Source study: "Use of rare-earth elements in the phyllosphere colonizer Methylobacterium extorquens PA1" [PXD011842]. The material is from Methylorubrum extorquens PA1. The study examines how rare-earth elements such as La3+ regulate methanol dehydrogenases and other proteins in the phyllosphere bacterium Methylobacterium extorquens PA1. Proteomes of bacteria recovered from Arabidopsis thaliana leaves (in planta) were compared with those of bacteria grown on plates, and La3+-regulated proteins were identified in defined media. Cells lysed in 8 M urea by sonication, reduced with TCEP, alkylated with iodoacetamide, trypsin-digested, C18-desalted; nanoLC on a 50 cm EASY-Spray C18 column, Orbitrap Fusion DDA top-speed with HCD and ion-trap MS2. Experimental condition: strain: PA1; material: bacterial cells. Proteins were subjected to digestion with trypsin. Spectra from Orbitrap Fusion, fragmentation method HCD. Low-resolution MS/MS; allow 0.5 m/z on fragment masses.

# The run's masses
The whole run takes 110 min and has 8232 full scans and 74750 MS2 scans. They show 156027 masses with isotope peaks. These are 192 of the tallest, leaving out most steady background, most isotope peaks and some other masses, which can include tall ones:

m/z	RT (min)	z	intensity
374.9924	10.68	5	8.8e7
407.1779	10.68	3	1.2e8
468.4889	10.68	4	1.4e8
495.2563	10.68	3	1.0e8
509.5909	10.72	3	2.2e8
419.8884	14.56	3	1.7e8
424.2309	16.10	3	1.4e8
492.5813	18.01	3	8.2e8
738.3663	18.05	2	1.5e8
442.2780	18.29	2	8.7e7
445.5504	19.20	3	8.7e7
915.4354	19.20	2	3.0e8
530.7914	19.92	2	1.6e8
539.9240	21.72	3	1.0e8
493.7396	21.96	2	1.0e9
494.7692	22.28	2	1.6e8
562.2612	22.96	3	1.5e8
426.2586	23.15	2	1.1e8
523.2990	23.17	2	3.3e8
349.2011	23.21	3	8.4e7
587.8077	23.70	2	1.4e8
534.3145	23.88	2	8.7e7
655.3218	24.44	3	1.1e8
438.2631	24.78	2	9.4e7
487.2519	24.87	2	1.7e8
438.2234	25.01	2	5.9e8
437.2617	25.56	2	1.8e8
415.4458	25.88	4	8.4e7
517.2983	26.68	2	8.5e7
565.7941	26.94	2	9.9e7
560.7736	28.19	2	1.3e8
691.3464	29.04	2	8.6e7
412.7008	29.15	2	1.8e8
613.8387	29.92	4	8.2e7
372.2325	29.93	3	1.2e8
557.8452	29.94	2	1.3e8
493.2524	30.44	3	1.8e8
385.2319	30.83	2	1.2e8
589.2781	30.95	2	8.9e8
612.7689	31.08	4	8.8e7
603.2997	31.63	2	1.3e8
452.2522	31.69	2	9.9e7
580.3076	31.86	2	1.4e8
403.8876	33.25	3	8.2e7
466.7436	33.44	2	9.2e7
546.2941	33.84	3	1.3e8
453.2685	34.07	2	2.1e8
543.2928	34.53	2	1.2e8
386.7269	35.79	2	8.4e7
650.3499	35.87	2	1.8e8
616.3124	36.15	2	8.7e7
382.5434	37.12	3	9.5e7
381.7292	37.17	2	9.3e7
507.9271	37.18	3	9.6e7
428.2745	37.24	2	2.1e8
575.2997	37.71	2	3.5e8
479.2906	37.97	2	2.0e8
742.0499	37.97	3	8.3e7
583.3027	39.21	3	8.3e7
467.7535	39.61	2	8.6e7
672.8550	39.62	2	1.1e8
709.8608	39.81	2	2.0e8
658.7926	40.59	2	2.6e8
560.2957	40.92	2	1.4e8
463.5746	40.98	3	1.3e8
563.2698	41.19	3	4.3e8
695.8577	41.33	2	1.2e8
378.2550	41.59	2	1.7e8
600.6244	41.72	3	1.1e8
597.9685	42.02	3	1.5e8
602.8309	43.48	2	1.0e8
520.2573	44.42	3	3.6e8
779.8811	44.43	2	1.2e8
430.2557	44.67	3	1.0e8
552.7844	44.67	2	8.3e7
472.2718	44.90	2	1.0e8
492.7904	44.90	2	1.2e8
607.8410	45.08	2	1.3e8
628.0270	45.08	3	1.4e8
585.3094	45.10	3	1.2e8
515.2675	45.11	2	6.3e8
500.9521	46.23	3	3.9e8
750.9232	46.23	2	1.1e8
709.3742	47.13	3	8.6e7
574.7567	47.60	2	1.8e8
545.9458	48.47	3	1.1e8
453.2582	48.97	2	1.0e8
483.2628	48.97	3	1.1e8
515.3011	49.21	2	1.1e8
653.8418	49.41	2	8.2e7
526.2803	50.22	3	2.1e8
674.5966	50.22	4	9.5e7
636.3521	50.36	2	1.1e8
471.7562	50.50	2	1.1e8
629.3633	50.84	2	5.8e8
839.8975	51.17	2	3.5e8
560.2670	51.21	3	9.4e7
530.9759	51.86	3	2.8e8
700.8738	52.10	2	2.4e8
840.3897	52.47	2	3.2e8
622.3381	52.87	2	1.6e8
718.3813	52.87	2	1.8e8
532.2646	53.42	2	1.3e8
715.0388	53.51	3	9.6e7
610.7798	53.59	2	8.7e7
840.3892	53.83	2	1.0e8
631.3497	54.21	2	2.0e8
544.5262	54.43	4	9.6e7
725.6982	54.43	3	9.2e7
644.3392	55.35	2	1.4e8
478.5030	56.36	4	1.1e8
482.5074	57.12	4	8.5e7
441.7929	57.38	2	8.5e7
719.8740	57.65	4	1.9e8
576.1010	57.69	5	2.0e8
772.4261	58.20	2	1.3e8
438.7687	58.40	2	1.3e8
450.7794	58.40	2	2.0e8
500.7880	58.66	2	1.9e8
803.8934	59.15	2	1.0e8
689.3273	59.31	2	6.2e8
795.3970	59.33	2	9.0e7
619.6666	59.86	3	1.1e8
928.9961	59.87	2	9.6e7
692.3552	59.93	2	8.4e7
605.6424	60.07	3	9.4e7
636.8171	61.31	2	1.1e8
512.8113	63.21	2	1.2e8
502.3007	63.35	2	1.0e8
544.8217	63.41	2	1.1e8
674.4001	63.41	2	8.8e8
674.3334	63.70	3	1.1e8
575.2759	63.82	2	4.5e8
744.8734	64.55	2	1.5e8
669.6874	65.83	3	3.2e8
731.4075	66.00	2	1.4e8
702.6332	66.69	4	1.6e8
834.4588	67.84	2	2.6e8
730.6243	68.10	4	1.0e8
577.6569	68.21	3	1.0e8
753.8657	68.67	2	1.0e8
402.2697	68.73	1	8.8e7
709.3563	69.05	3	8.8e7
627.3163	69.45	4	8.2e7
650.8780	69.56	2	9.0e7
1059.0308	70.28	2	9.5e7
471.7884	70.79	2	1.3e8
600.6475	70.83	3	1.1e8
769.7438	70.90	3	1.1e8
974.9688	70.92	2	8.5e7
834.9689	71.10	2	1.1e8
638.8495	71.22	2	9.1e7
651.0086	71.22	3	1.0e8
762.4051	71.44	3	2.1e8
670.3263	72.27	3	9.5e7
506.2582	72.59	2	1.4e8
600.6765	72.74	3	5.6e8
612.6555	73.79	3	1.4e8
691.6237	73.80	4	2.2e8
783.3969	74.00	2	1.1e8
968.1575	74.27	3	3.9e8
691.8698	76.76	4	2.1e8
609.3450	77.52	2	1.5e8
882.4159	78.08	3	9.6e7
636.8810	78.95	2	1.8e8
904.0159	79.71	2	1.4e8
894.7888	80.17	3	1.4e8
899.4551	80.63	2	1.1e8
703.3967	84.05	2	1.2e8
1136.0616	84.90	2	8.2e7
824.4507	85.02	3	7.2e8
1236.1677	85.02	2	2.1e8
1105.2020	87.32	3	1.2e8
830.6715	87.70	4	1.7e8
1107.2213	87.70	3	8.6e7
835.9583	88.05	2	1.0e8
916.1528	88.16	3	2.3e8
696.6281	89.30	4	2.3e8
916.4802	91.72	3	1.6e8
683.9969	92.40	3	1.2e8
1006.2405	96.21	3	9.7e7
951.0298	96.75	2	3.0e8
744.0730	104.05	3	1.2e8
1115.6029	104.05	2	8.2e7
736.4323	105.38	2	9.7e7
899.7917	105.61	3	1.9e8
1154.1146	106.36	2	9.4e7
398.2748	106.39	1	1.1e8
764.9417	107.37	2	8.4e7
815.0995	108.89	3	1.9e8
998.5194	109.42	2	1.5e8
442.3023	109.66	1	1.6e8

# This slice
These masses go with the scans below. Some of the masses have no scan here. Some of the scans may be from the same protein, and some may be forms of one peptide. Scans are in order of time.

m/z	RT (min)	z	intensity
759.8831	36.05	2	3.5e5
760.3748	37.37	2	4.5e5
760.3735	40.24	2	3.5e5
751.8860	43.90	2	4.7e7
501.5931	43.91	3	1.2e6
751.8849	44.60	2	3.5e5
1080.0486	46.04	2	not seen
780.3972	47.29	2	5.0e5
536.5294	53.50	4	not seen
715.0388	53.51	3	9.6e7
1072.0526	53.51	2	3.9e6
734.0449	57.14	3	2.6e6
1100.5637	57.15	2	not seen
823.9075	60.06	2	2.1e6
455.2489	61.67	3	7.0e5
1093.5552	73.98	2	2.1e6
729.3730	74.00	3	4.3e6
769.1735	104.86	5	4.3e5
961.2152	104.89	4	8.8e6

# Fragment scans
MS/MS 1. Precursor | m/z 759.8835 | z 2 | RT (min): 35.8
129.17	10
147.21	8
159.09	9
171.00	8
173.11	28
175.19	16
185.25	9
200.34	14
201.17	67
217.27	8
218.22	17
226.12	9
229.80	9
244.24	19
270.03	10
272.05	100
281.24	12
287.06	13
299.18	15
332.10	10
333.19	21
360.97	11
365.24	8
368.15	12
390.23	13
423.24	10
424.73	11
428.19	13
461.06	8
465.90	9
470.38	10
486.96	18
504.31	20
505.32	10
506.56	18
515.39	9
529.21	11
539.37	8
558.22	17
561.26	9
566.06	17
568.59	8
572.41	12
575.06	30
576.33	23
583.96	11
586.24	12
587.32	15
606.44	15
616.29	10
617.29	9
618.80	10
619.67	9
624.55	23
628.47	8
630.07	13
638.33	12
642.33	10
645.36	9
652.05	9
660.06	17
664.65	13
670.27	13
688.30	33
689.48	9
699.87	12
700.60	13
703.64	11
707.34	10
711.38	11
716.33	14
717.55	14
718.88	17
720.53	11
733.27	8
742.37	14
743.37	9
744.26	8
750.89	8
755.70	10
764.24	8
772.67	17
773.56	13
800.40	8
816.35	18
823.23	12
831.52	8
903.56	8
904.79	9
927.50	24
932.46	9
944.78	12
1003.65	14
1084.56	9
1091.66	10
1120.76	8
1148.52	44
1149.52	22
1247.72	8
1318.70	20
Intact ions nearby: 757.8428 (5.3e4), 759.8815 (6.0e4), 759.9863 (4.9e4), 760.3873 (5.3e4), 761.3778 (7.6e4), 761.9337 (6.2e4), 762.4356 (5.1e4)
Annotation: 147.21: y1 +K; 218.22: y2 +A; 333.19: y3 +D; 390.23: y4 +G; 504.31: y5 +N; 688.30: y7 +IA; 816.35: y8 +Q; 1091.66: y10 +M[+15.9949]Q; 1148.52: y11 +G; 1247.72: y12 +V; 1318.70: y13 +A; 201.17: b2 +TV; 272.05: b3 +A; 428.19: b5 +VG; 831.52: b8 +M[+15.9949]QQ; 129.17: y1-H2O; 173.11: a2; 244.24: a3; 558.22: y6-NH3 or b6-NH3; 927.50: b9-NH3 or y9-NH3; 750.89: parent-H2O++; 689.48: y7 13C; 1149.52: y11 13C
Top candidate: TVAVGM[+15.9949]QQIANGDAK (0.99)
From: Beta-ketothiolase (KEC54_19050, A0AAX3WAP5, Methylorubrum extorquens)

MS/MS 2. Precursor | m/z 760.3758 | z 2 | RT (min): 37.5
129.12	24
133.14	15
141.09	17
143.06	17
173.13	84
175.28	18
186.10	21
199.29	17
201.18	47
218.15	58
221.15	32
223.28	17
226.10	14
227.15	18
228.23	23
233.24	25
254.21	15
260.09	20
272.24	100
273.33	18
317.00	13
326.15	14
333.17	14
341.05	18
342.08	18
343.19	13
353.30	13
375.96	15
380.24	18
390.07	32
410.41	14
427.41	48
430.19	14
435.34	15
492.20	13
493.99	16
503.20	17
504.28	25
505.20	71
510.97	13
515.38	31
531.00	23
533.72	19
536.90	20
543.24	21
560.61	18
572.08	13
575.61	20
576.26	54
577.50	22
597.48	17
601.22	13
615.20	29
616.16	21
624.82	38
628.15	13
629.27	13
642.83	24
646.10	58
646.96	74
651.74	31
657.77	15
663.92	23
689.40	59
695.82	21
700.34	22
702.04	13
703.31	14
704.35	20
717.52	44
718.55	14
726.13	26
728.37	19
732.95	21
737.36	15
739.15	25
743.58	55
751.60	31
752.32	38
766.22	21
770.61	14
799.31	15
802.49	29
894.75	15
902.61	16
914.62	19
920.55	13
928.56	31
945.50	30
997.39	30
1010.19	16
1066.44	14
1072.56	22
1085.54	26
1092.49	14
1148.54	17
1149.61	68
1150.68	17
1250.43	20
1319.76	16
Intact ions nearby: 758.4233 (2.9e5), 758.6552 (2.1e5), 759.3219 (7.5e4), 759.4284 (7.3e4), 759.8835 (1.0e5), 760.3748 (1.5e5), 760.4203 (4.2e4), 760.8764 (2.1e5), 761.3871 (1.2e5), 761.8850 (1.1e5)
Against scan 1, the neutral mass is about 0.98 Da heavier. Shared peaks include that scan's b2, b3, y2, y3 and y4.
Annotation: 218.15: y2 +AK; 333.17: y3 +D; 390.07: y4 +G; 505.20: y5 +N[+0.9840]; 576.26: y6 +A; 689.40: y7 +I; 945.50: y9 +QQ; 1092.49: y10 +M[+15.9949]; 1149.61: y11 +G; 624.82: y12++ +V; 1319.76: y13 +A; 201.18: b2 +TV; 272.24: b3 +A; 703.31: b7; 129.12: y1-H2O; 254.21: b3-H2O; 353.30: b4-H2O; 173.13: a2; 751.60: parent-H2O++; 1150.68: y11 13C
Top candidate: TVAVGM[+15.9949]QQIAN[+0.9840]GDAK (0.99)
From: Beta-ketothiolase (KEC54_19050, A0AAX3WAP5, Methylorubrum extorquens)

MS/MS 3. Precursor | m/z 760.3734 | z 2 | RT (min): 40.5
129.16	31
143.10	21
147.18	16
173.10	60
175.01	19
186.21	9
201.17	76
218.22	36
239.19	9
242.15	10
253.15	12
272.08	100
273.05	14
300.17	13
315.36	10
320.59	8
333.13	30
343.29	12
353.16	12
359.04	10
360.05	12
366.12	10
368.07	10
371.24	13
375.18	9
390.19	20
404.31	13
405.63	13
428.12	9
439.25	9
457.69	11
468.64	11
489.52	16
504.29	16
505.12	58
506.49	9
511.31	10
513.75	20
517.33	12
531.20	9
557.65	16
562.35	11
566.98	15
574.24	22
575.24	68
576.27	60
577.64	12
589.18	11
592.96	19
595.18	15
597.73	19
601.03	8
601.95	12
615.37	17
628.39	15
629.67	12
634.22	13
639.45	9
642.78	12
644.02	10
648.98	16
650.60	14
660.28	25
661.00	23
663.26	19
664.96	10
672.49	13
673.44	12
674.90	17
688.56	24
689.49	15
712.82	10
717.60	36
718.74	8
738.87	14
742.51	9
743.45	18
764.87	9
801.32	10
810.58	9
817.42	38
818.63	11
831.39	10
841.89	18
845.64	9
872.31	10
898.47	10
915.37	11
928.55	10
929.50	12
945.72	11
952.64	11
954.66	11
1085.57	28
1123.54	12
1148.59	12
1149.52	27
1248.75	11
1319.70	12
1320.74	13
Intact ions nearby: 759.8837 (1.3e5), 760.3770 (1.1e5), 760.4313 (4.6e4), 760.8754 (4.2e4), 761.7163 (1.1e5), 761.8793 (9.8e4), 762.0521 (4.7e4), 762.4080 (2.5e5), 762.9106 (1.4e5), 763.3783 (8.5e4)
Same precursor as scan 2, but 3 min later. Recurring here: scan 2's b3, y2, y3, y4, y5, y6, y11 and y13.
Annotation: 147.18: y1 +K; 218.22: y2 +A; 333.13: y3 +D; 390.19: y4 +G; 505.12: y5 +N[+0.9840]; 576.27: y6 +A; 817.42: y8 +QI; 1149.52: y11 +GM[+15.9949]Q; 1319.70: y13 +AV; 660.28: y13++; 201.17: b2 +TV; 272.08: b3 +A; 371.24: b4 +V; 428.12: b5 +G; 575.24: b6 +M[+15.9949]; 831.39: b8 +QQ; 129.16: y1-H2O; 353.16: b4-H2O; 173.10: a2; 343.29: a4
Top candidate: TVAVGM[+15.9949]QQIAN[+0.9840]GDAK (0.95)
From: Beta-ketothiolase (KEC54_19050, A0AAX3WAP5, Methylorubrum extorquens)

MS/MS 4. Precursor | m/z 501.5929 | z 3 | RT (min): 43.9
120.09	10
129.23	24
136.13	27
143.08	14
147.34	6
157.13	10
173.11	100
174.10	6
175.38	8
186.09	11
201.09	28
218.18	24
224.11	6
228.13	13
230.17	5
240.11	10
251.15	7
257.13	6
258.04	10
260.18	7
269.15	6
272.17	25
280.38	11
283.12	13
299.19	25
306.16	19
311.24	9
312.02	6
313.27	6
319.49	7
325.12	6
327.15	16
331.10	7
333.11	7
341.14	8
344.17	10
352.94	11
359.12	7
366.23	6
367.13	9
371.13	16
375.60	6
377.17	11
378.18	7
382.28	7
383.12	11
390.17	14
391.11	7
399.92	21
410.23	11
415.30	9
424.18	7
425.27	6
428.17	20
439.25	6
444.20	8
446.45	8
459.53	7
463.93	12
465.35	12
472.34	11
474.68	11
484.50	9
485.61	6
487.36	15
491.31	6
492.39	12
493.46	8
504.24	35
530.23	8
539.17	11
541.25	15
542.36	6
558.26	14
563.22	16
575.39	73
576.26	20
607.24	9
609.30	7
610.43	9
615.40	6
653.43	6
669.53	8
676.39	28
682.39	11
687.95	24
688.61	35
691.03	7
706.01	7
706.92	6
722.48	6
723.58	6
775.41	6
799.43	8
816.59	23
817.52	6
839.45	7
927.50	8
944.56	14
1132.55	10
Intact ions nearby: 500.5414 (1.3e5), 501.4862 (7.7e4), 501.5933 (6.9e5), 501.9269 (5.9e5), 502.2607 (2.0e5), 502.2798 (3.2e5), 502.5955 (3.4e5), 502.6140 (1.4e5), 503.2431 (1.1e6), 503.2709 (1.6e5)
Relative to scan 1, the neutral mass is about 16.00 Da lighter. Shared peaks include scan 1's b3, b5, y2, y3, y4, y5, y7 and y8. Shifted by that mass: that scan's y11 to 1132.55.
Annotation: 218.18: y2 +AK; 333.11: y3 +D; 390.17: y4 +G; 504.24: y5 +N; 575.39: y6 +A; 688.61: y7 +I; 816.59: y8 +Q; 944.56: y9 +Q; 1132.55: y11 +GM; 201.09: b2 +TV; 272.17: b3 +A; 371.13: b4 +V; 428.17: b5 +G; 344.17: b7++ +MQ; 410.23: b5-H2O; 541.25: b6-H2O; 173.11: a2; 542.36: b6-H2O 13C; 576.26: y6 13C; 817.52: y8 13C
Top candidate: TVAVGMQQIANGDAK (0.99)
From: Beta-ketothiolase (KEC54_19050, A0AAX3WAP5, Methylorubrum extorquens)

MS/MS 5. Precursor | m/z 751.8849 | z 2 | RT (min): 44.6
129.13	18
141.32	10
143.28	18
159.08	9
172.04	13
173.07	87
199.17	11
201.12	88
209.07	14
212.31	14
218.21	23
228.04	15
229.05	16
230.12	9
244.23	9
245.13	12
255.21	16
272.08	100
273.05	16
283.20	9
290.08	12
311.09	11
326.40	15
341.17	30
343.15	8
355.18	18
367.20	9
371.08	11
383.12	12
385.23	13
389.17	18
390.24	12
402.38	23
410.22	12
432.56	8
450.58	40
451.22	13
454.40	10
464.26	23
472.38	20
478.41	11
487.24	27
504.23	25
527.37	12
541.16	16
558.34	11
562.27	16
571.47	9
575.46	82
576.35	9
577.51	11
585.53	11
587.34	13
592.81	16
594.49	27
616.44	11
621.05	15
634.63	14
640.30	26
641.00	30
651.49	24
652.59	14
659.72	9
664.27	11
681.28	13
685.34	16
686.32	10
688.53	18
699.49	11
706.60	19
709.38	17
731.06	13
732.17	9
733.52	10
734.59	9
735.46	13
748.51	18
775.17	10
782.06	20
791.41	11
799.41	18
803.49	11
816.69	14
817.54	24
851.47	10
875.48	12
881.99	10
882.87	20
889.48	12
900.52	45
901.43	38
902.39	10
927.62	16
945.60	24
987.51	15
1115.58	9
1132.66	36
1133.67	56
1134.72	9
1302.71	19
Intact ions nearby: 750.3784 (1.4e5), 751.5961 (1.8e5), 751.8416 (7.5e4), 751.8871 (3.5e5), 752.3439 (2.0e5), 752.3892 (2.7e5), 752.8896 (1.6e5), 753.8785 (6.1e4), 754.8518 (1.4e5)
The same neutral mass as scan 4, at another charge. Shared peaks include scan 4's b2, b3, b4, y2, y5, y6, y7 and y11.
Annotation: 218.21: y2 +AK; 504.23: y5 +NGD; 575.46: y6 +A; 688.53: y7 +I; 1132.66: y11; 616.44: y12++ +V; 1302.71: y13 +A; 201.12: b2 +TV; 272.08: b3 +A; 371.08: b4 +V; 129.13: y1-H2O; 487.24: y5-NH3; 410.22: b5-H2O; 541.16: b6-H2O; 173.07: a2; 244.23: a3; 576.35: y6 13C
Top candidate: TVAVGMQQIANGDAK (0.99)
From: Beta-ketothiolase (KEC54_19050, A0AAX3WAP5, Methylorubrum extorquens)

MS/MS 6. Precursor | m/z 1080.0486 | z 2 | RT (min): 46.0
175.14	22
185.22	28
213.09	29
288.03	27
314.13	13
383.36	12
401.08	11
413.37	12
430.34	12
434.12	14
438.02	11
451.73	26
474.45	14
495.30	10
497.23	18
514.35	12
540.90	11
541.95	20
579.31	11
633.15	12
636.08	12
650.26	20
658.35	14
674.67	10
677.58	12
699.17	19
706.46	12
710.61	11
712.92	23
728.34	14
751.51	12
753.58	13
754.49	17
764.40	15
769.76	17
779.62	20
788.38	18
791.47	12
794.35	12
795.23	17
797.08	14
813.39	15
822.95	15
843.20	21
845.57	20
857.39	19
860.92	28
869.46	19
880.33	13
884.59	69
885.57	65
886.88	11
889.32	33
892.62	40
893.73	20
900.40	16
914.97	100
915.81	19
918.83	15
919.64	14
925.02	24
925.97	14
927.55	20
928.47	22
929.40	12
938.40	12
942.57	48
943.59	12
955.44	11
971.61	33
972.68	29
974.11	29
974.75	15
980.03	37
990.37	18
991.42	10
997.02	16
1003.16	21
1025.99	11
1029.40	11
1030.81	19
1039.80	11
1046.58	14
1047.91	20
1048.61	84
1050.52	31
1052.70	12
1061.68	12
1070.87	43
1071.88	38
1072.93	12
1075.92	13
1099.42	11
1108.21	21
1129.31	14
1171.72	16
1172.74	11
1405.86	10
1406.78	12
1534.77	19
Annotation: 175.14: y1 +R; 579.31: y4 +QYL; 650.26: y5 +A; 884.59: y7 +PH; 971.61: y8 +S; 1171.72: y10 +SL; 1405.86: y12 +SM[+15.9949]; 1534.77: y13 +E; 889.32: y16++ +GGQ; 974.11: y18++ +VA; 1030.81: y19++ +I; 213.09: b2 +VI; 383.36: b4 +VA; 497.23: b6 +GG; 754.49: b8 +QE; 185.22: a2; 1070.87: parent-H2O++; 1172.74: y10 13C
Top candidate: VIVAGGQESM[+15.9949]SLSPHAQYLR (0.99)
From: Beta-ketothiolase (KEC54_19050, A0AAX3WAP5, Methylorubrum extorquens)

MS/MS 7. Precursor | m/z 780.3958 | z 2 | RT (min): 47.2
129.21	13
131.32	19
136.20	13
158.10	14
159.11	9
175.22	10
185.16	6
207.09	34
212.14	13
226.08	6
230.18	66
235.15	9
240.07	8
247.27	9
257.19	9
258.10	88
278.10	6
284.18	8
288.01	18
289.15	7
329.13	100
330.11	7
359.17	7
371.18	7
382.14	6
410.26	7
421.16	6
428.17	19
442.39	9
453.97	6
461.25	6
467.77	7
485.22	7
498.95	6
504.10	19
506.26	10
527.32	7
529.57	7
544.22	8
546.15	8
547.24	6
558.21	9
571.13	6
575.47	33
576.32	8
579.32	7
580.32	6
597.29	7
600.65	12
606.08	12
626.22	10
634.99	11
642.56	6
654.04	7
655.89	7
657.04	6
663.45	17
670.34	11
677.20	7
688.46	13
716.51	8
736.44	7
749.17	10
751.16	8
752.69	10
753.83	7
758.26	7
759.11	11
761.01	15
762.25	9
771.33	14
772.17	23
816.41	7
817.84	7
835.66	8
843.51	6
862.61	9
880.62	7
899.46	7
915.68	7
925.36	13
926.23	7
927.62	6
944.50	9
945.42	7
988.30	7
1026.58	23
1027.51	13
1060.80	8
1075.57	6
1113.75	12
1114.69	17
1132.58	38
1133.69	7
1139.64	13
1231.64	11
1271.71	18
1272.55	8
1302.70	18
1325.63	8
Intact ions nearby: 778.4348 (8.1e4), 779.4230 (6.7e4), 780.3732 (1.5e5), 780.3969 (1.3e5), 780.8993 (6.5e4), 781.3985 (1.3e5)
Compared with scan 4, the neutral mass is about 57.02 Da heavier. The peaks in common include scan 4's y5, y6, y7, y8, y9 and y11. Moved by the same mass: that scan's b2 to 258.10, b3 to 329.13, b4 to 428.17, b5 to 485.22.
Annotation: 504.10: y5; 575.47: y6 +A; 688.46: y7 +I; 816.41: y8 +Q; 944.50: y9 +Q; 1075.57: y10 +M; 1132.58: y11 +G; 1231.64: y12 +V; 1302.70: y13 +A; 258.10: b2 +[+57.0215]-TV; 329.13: b3 +A; 428.17: b4 +V; 485.22: b5 +G; 129.21: y1-H2O; 670.34: y7-H2O; 240.07: b2-H2O; 410.26: b4-H2O; 1325.63: b13-NH3; 230.18: a2; 771.33: parent-H2O++; 576.32: y6 13C; 945.42: y9 13C; 1133.69: y11 13C
Top candidate: [+57.0215]-TVAVGMQQIANGDAK (0.85)
From: Beta-ketothiolase (KEC54_19050, A0AAX3WAP5, Methylorubrum extorquens)

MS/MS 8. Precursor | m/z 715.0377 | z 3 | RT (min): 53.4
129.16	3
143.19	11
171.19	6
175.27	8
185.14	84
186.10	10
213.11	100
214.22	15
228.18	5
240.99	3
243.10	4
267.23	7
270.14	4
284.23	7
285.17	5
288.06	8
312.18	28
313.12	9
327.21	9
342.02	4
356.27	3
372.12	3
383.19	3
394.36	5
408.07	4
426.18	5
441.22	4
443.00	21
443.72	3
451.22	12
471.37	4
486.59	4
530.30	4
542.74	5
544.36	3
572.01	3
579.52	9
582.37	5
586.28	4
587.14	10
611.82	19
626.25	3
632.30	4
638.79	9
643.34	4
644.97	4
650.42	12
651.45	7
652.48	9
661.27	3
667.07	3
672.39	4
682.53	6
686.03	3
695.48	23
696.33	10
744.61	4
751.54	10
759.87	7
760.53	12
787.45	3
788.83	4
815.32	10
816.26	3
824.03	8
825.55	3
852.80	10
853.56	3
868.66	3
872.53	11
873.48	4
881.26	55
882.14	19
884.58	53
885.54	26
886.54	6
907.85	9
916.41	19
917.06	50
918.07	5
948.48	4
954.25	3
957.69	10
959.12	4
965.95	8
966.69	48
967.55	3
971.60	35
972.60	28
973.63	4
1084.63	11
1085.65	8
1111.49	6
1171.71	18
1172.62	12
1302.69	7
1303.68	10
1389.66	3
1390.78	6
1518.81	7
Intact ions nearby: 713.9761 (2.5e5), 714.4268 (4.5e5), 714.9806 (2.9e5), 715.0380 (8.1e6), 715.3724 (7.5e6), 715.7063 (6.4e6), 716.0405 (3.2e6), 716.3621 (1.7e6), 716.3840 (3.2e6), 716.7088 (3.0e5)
Compared with scan 6, this peptide measures about 15.99 Da lighter. Recurring here: that scan's b2, b4, y1, y4, y5, y7, y8 and y10. Moved by the same mass, divided by the ion's charge: that scan's y12 to 1389.66, y13 to 1518.81, y16++ to 881.26, y18++ to 965.95.
Annotation: 175.27: y1 +R; 288.06: y2 +L; 451.22: y3 +Y; 579.52: y4 +Q; 650.42: y5 +A; 787.45: y6 +H; 394.36: y6++; 884.58: y7 +P; 443.00: y7++; 971.60: y8 +S; 1084.63: y9 +L; 1171.71: y10 +S; 586.28: y10++; 1302.69: y11 +M; 1389.66: y12 +S; 695.48: y12++; 1518.81: y13 +E; 759.87: y13++; 824.03: y14++ +Q; 852.80: y15++ +G; 881.26: y16++ +G; 916.41: y17++ +A; 965.95: y18++ +V; 213.11: b2 +VI; 312.18: b3 +V; 383.19: b4 +A; 530.30: b11++; 587.14: b12++ +L; 185.14: a2; 284.23: a3; 885.54: y7 13C; 1085.65: y9 13C
Top candidate: VIVAGGQESMSLSPHAQYLR (0.99)
From: Beta-ketothiolase (KEC54_19050, A0AAX3WAP5, Methylorubrum extorquens)

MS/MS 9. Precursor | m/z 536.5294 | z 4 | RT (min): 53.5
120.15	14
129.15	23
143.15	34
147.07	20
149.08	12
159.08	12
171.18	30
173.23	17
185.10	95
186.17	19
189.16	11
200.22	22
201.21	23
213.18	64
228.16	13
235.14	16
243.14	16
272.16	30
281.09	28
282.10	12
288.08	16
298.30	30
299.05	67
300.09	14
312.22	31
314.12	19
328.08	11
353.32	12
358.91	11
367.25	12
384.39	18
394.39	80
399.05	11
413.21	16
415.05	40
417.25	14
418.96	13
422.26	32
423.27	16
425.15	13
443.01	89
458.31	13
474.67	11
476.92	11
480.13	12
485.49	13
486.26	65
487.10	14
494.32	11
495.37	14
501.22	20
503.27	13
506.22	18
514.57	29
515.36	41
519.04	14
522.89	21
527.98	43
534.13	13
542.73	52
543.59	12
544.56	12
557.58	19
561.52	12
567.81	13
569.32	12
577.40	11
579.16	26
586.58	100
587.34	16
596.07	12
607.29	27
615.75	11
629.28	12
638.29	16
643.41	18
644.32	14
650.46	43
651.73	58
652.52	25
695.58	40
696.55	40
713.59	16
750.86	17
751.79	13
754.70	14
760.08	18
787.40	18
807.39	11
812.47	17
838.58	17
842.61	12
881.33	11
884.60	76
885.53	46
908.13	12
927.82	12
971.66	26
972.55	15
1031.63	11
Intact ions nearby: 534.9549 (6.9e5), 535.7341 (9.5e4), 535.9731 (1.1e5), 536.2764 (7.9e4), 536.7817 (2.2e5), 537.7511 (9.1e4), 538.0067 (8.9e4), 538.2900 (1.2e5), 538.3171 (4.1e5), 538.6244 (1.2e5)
The same neutral mass as scan 8, at another charge and at about the same time. Recurring here: that scan's y6, y6++, y7, y7++, y8, y10++, y12++ and y13++.
Annotation: 288.08: y2 +LR; 650.46: y5 +AQY; 787.40: y6 +H; 394.39: y6++; 884.60: y7 +P; 443.01: y7++; 971.66: y8 +S; 586.58: y10++ +SL; 651.73: y11++ +M; 695.58: y12++ +S; 760.08: y13++ +E; 213.18: b2 +VI; 312.22: b3 +V; 185.10: a2; 885.53: y7 13C
Top candidate: VIVAGGQESMSLSPHAQYLR (0.99)
From: Beta-ketothiolase (KEC54_19050, A0AAX3WAP5, Methylorubrum extorquens)

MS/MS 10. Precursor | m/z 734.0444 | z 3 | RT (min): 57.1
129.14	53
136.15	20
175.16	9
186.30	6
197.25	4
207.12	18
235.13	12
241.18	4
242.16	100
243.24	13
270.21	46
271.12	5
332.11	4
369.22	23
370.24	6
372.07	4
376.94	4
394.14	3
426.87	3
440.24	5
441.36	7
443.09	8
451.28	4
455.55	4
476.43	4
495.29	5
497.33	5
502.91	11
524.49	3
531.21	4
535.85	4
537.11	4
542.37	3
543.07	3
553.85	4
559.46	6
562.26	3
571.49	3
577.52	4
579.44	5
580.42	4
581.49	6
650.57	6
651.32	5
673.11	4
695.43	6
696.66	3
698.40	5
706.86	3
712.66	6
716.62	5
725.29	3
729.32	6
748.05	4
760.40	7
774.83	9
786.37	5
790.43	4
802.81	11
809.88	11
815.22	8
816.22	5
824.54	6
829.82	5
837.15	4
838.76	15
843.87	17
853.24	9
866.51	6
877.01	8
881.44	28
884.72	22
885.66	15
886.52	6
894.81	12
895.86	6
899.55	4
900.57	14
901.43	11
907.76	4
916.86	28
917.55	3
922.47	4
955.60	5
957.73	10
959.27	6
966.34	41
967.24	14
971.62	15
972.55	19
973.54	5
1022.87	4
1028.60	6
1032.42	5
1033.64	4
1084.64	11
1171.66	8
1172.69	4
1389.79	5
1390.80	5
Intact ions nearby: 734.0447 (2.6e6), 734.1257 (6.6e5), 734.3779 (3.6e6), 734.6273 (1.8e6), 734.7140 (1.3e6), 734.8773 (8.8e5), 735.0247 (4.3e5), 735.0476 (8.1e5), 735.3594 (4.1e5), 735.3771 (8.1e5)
Relative to scan 8, this peptide measures about 57.02 Da heavier. Shared peaks include scan 8's y7, y8, y9, y10, y12, y12++, y17++ and y18++. Moved by the same mass: scan 8's b2 to 270.21, b3 to 369.22, b4 to 440.24.
Annotation: 175.16: y1 +R; 451.28: y3 +YL; 579.44: y4 +Q; 884.72: y7 +PHA; 971.62: y8 +S; 1084.64: y9 +L; 1171.66: y10 +S; 1389.79: y12 +SM; 695.43: y12++; 916.86: y17++; 966.34: y18++ +V; 270.21: b2 +[+57.0215]-VI; 369.22: b3 +V; 440.24: b4 +A; 497.33: b5 +G; 815.22: y14-H2O++; 129.14: a1; 242.16: a2; 802.81: b16-H2O++ or b16-NH3++; 136.15: imm. Y; 370.24: b3 13C; 885.66: y7 13C; 1172.69: y10 13C; 1390.80: y12 13C
Top candidate: [+57.0215]-VIVAGGQESMSLSPHAQYLR (0.85)
From: Beta-ketothiolase (KEC54_19050, A0AAX3WAP5, Methylorubrum extorquens)

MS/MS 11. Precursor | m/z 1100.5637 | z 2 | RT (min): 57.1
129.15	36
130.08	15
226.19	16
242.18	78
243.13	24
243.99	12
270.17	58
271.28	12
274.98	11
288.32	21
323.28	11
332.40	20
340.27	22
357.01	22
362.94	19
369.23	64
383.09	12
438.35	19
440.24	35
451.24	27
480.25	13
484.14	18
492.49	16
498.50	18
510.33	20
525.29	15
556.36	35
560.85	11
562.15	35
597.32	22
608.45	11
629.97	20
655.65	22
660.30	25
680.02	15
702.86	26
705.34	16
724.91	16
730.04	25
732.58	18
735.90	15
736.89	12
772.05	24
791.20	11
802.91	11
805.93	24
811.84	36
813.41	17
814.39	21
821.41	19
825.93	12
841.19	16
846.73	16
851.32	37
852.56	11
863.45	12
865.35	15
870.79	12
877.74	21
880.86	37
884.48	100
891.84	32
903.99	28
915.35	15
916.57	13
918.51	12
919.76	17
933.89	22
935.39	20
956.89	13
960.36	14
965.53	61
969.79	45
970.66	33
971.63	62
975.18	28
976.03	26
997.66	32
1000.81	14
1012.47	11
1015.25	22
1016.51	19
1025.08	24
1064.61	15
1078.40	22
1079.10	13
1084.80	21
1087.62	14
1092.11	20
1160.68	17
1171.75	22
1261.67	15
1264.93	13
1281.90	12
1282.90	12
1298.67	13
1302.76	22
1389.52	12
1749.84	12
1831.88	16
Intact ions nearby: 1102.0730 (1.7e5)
Same neutral mass as scan 10, in a different charge state and at about the same time. Shared peaks include that scan's b2, b3, b4, y3, y7, y8 and y10.
Annotation: 288.32: y2 +LR; 451.24: y3 +Y; 884.48: y7; 971.63: y8 +S; 1171.75: y10 +SL; 1302.76: y11 +M; 880.86: y16++; 1831.88: y17 +A; 270.17: b2 +[+57.0215]-VI; 369.23: b3 +V; 440.24: b4 +A; 1749.84: b17; 1012.47: b10-NH3; 1298.67: b13-H2O; 129.15: a1; 242.18: a2
Top candidate: [+57.0215]-VIVAGGQESMSLSPHAQYLR (0.70)
From: Beta-ketothiolase (KEC54_19050, A0AAX3WAP5, Methylorubrum extorquens), if the peptide is right

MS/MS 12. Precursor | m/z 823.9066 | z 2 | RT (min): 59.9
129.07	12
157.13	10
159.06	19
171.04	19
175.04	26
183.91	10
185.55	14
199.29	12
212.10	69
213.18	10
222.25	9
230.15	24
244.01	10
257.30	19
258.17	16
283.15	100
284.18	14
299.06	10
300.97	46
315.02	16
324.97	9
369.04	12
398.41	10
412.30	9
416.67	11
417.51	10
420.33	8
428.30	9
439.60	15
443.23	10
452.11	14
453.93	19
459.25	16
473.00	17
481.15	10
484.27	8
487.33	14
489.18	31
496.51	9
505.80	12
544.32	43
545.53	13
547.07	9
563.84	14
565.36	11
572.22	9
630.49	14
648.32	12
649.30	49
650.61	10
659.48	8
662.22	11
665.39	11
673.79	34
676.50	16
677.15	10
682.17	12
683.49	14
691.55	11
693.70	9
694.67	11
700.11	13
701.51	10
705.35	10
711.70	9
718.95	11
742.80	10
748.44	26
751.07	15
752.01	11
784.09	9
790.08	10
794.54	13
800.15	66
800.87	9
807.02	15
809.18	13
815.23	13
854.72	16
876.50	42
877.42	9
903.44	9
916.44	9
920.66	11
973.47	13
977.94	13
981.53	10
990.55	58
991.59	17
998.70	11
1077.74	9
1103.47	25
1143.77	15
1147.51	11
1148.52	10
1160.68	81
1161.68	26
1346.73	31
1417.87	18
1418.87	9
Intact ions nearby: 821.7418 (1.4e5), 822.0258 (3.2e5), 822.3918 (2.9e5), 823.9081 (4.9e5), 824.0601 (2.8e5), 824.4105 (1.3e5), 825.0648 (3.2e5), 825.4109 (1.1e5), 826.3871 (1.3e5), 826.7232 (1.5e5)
Annotation: 175.04: y1 +R; 489.18: y5; 649.30: y6 +C[+57.0215]; 748.44: y7 +V; 876.50: y8 +Q; 990.55: y9 +N; 1103.47: y10 +L; 1160.68: y11 +G; 1346.73: y12 +W; 673.79: y12++; 1417.87: y13 +A; 129.07: b1 +[+57.0215]-A; 230.15: b2 +T; 487.33: b4 +AW; 544.32: b5 +G; 998.70: b9; 157.13: y1-H2O; 973.47: y9-NH3; 212.10: b2-H2O; 283.15: b3-H2O; 981.53: b9-NH3; 459.25: a4; 815.23: parent-H2O++; 159.06: imm. W; 877.42: y8 13C; 991.59: y9 13C; 1161.68: y11 13C; 1418.87: y13 13C
Top candidate: [+57.0215]-ATAWGLNQVC[+57.0215]GSGLR (0.90)
From: Beta-ketothiolase (KEC54_19050, A0AAX3WAP5, Methylorubrum extorquens)

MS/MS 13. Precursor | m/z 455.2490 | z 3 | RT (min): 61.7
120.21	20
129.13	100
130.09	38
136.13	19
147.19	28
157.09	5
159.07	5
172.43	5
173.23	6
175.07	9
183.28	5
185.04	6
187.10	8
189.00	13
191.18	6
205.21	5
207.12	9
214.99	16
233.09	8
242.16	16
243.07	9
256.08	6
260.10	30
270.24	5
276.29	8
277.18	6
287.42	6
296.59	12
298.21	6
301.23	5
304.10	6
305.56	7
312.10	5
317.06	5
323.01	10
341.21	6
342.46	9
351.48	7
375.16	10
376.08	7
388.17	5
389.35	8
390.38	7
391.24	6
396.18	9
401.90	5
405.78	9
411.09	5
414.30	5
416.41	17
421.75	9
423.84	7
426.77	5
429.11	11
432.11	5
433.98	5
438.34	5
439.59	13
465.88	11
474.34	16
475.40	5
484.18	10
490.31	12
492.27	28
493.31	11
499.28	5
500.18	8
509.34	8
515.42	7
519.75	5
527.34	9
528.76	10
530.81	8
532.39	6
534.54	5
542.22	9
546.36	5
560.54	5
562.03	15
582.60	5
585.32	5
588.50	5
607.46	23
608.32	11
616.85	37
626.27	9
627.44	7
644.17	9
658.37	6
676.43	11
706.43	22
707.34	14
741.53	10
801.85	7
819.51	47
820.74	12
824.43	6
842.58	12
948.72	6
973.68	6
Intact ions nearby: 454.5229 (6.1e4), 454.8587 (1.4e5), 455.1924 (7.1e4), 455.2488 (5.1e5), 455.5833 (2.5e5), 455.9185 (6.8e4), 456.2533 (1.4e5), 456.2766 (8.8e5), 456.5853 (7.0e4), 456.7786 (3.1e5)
Annotation: 147.19: y1 +K; 260.10: y2 +I; 492.27: y4 +TM; 607.46: y5 +D; 706.43: y6 +V; 819.51: y7 +L; 588.50: y10++ +DLK; 616.85: y11++ +G; 189.00: b2 +MG; 304.10: b3 +D; 658.37: b6 +LKL; 973.68: b9 +VDT; 129.13: y1-H2O; 242.16: y2-H2O; 527.34: b5-H2O; 276.29: a3; 474.34: y8++ or y4-H2O; 493.31: y4 13C; 608.32: y5 13C
Top candidate: MGDLKLVDTMIK (0.99)
From: Beta-ketothiolase (KEC54_19050, A0AAX3WAP5, Methylorubrum extorquens)

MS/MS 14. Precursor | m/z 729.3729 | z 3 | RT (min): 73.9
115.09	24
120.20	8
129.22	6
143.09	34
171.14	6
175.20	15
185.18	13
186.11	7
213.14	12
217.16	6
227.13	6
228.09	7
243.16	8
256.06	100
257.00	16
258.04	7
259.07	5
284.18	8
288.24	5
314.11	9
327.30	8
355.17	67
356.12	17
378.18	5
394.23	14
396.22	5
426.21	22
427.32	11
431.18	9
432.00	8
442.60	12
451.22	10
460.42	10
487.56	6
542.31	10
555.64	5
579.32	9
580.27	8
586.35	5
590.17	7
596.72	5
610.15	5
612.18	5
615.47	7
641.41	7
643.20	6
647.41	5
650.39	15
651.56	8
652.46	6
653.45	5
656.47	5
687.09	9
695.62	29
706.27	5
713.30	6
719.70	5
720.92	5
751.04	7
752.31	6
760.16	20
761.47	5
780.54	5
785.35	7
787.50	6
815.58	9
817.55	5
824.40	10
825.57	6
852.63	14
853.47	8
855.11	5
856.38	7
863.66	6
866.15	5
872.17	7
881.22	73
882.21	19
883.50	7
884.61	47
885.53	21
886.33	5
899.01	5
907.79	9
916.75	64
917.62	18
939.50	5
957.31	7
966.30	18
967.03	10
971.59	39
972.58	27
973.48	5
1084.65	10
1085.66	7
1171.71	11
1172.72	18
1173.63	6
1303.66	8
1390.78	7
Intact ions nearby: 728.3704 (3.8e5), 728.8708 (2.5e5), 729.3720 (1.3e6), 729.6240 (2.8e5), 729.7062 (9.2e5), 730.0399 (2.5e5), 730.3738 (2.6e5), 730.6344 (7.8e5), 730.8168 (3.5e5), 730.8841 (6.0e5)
Compared with scan 10, this peptide measures about 14.01 Da lighter. Recurring here: scan 10's y3, y4, y8, y9, y10, y12++, y17++ and y18++. Shifted by that mass: scan 10's b2 to 256.06, b3 to 355.17, b4 to 426.21.
Annotation: 175.20: y1 +R; 288.24: y2 +L; 451.22: y3 +Y; 579.32: y4 +Q; 650.39: y5 +A; 787.50: y6 +H; 394.23: y6++; 971.59: y8 +SP; 1084.65: y9 +L; 1171.71: y10 +S; 586.35: y10++; 695.62: y12++ +SM; 824.40: y14++ +QE; 852.63: y15++ +G; 881.22: y16++ +G; 916.75: y17++ +A; 966.30: y18++ +V; 143.09: b1 +[+43.0058]-V; 256.06: b2 +I; 355.17: b3 +V; 426.21: b4 +A; 115.09: a1; 327.30: a3; 760.16: y13++ or b15-H2O++; 884.61: y7 or b9; 356.12: b3 13C; 651.56: y5 13C; 972.58: y8 13C; 1085.66: y9 13C
Top candidate: [+43.0058]-VIVAGGQESMSLSPHAQYLR (0.90)
From: Beta-ketothiolase (KEC54_19050, A0AAX3WAP5, Methylorubrum extorquens)

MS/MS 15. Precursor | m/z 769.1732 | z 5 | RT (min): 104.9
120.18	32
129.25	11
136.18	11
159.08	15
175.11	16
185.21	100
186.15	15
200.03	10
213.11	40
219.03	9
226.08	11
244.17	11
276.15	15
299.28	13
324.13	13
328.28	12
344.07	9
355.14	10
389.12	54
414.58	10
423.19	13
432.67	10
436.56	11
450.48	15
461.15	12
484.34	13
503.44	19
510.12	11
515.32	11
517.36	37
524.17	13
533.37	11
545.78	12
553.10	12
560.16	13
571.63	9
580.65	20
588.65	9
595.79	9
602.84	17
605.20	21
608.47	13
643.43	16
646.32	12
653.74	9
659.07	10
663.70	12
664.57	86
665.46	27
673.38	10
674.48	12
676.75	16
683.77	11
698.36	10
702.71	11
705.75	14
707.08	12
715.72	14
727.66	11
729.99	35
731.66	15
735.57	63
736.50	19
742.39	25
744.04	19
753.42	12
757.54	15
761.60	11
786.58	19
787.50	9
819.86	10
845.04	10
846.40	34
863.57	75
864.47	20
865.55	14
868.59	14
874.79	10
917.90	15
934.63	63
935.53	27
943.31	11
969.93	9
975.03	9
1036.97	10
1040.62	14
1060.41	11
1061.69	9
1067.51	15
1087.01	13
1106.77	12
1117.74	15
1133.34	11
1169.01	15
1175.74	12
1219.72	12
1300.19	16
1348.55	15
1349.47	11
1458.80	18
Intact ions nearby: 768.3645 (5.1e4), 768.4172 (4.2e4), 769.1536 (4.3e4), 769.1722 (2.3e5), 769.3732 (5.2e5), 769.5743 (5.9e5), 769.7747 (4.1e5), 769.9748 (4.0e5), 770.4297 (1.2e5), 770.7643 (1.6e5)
Annotation: 175.11: y1 +R; 276.15: y2 +T; 389.12: y3 +L; 517.36: y4 +Q; 664.57: y5 +F; 735.57: y6 +A; 863.57: y7 +Q; 934.63: y8 +A; 1061.69: y19++; 213.11: b2 +LV; 328.28: b3 +D; 560.16: b5 +TM; 673.38: b6 +I; 1458.80: b13; 729.99: b13++; 185.21: a2; 120.18: imm. F; 136.18: imm. Y; 159.08: imm. W; 665.46: y5 13C; 736.50: y6 13C; 864.47: y7 13C; 935.53: y8 13C
Top candidate: LVDTMIKDGLWDAFN[+0.9840]GYHMGQTAENVAQAFQLTR (0.80); or LVDTMIKDGLWDAFNGYHMGQTAEN[+0.9840]VAQAFQLTR (0.10)
The site of the modification is ambiguous.
From: Beta-ketothiolase (KEC54_19050, A0AAX3WAP5, Methylorubrum extorquens)

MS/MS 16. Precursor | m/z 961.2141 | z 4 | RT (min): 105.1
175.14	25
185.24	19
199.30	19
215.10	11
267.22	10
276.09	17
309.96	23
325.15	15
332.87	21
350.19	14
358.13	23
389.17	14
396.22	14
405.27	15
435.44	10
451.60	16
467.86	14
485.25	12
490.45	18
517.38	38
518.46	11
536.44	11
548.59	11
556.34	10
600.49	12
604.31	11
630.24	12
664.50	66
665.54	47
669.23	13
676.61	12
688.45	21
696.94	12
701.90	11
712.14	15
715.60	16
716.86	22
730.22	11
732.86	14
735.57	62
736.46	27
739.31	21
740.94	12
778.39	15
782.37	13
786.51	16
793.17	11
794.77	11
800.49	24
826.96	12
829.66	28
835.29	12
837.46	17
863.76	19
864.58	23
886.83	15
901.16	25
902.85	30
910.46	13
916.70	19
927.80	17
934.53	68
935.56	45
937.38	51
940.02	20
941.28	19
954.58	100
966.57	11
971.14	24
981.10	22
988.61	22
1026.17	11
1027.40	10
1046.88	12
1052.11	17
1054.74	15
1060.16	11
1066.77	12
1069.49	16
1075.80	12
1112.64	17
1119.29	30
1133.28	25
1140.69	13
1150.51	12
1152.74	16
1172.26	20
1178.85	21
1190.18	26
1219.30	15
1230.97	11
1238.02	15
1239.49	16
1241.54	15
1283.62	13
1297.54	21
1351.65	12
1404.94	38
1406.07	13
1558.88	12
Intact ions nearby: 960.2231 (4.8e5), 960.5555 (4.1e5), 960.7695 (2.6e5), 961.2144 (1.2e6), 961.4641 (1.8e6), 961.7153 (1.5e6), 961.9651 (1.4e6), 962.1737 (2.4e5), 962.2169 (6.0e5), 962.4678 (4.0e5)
Annotation: 175.14: y1 +R; 276.09: y2 +T; 389.17: y3 +L; 517.38: y4 +Q; 664.50: y5 +F; 332.87: y5++; 735.57: y6 +A; 934.53: y8 +AQ; 467.86: y8++; 1119.29: y20++; 971.14: b17++; 1283.62: b23++; 1404.94: b25++ +EN; 937.38: b25+++; 1558.88: y14-H2O; 185.24: a2; 518.46: y4 13C; 736.46: y6 13C; 935.56: y8 13C
Top candidate: LVDTMIKDGLWDAFN[+0.9840]GYHMGQTAENVAQAFQLTR (0.80)
From: Beta-ketothiolase (KEC54_19050, A0AAX3WAP5, Methylorubrum extorquens), if the peptide is right

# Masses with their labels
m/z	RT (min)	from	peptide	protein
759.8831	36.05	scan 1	TVAVGM[+15.9949]QQIANGDAK	Beta-ketothiolase (A0AAX3WAP5)
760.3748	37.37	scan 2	TVAVGM[+15.9949]QQIAN[+0.9840]GDAK	Beta-ketothiolase (A0AAX3WAP5)
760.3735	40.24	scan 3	TVAVGM[+15.9949]QQIAN[+0.9840]GDAK	Beta-ketothiolase (A0AAX3WAP5)
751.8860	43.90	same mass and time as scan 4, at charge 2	TVAVGMQQIANGDAK	Beta-ketothiolase (A0AAX3WAP5)
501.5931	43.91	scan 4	TVAVGMQQIANGDAK	Beta-ketothiolase (A0AAX3WAP5)
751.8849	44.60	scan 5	TVAVGMQQIANGDAK	Beta-ketothiolase (A0AAX3WAP5)
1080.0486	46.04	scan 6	VIVAGGQESM[+15.9949]SLSPHAQYLR	Beta-ketothiolase (A0AAX3WAP5)
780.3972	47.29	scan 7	[+57.0215]-TVAVGMQQIANGDAK	Beta-ketothiolase (A0AAX3WAP5)
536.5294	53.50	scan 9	VIVAGGQESMSLSPHAQYLR	Beta-ketothiolase (A0AAX3WAP5)
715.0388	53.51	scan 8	VIVAGGQESMSLSPHAQYLR	Beta-ketothiolase (A0AAX3WAP5)
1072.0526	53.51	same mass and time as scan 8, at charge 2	VIVAGGQESMSLSPHAQYLR	Beta-ketothiolase (A0AAX3WAP5)
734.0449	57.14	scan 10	[+57.0215]-VIVAGGQESMSLSPHAQYLR	Beta-ketothiolase (A0AAX3WAP5)
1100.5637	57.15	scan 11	[+57.0215]-VIVAGGQESMSLSPHAQYLR (uncertain)	Beta-ketothiolase (A0AAX3WAP5), if the peptide is right
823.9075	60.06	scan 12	[+57.0215]-ATAWGLNQVC[+57.0215]GSGLR	Beta-ketothiolase (A0AAX3WAP5)
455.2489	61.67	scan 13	MGDLKLVDTMIK	Beta-ketothiolase (A0AAX3WAP5)
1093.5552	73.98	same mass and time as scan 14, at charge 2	[+43.0058]-VIVAGGQESMSLSPHAQYLR	Beta-ketothiolase (A0AAX3WAP5)
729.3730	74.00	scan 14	[+43.0058]-VIVAGGQESMSLSPHAQYLR	Beta-ketothiolase (A0AAX3WAP5)
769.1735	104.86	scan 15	LVDTMIKDGLWDAFN[+0.9840]GYHMGQTAENVAQAFQLTR (site uncertain)	Beta-ketothiolase (A0AAX3WAP5)
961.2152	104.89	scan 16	LVDTMIKDGLWDAFN[+0.9840]GYHMGQTAENVAQAFQLTR (uncertain)	Beta-ketothiolase (A0AAX3WAP5), if the peptide is right

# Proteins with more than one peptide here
- Scans 1, 2, 3, 4, 5, 6, 7, 8, 9, 10, 12, 13, 14 and 15: 5 peptides of Beta-ketothiolase (KEC54_19050, A0AAX3WAP5, Methylorubrum extorquens). These scans cover residues 82-131 and 136-174 of its 394 residues. Scans 11 and 16 may belong here too.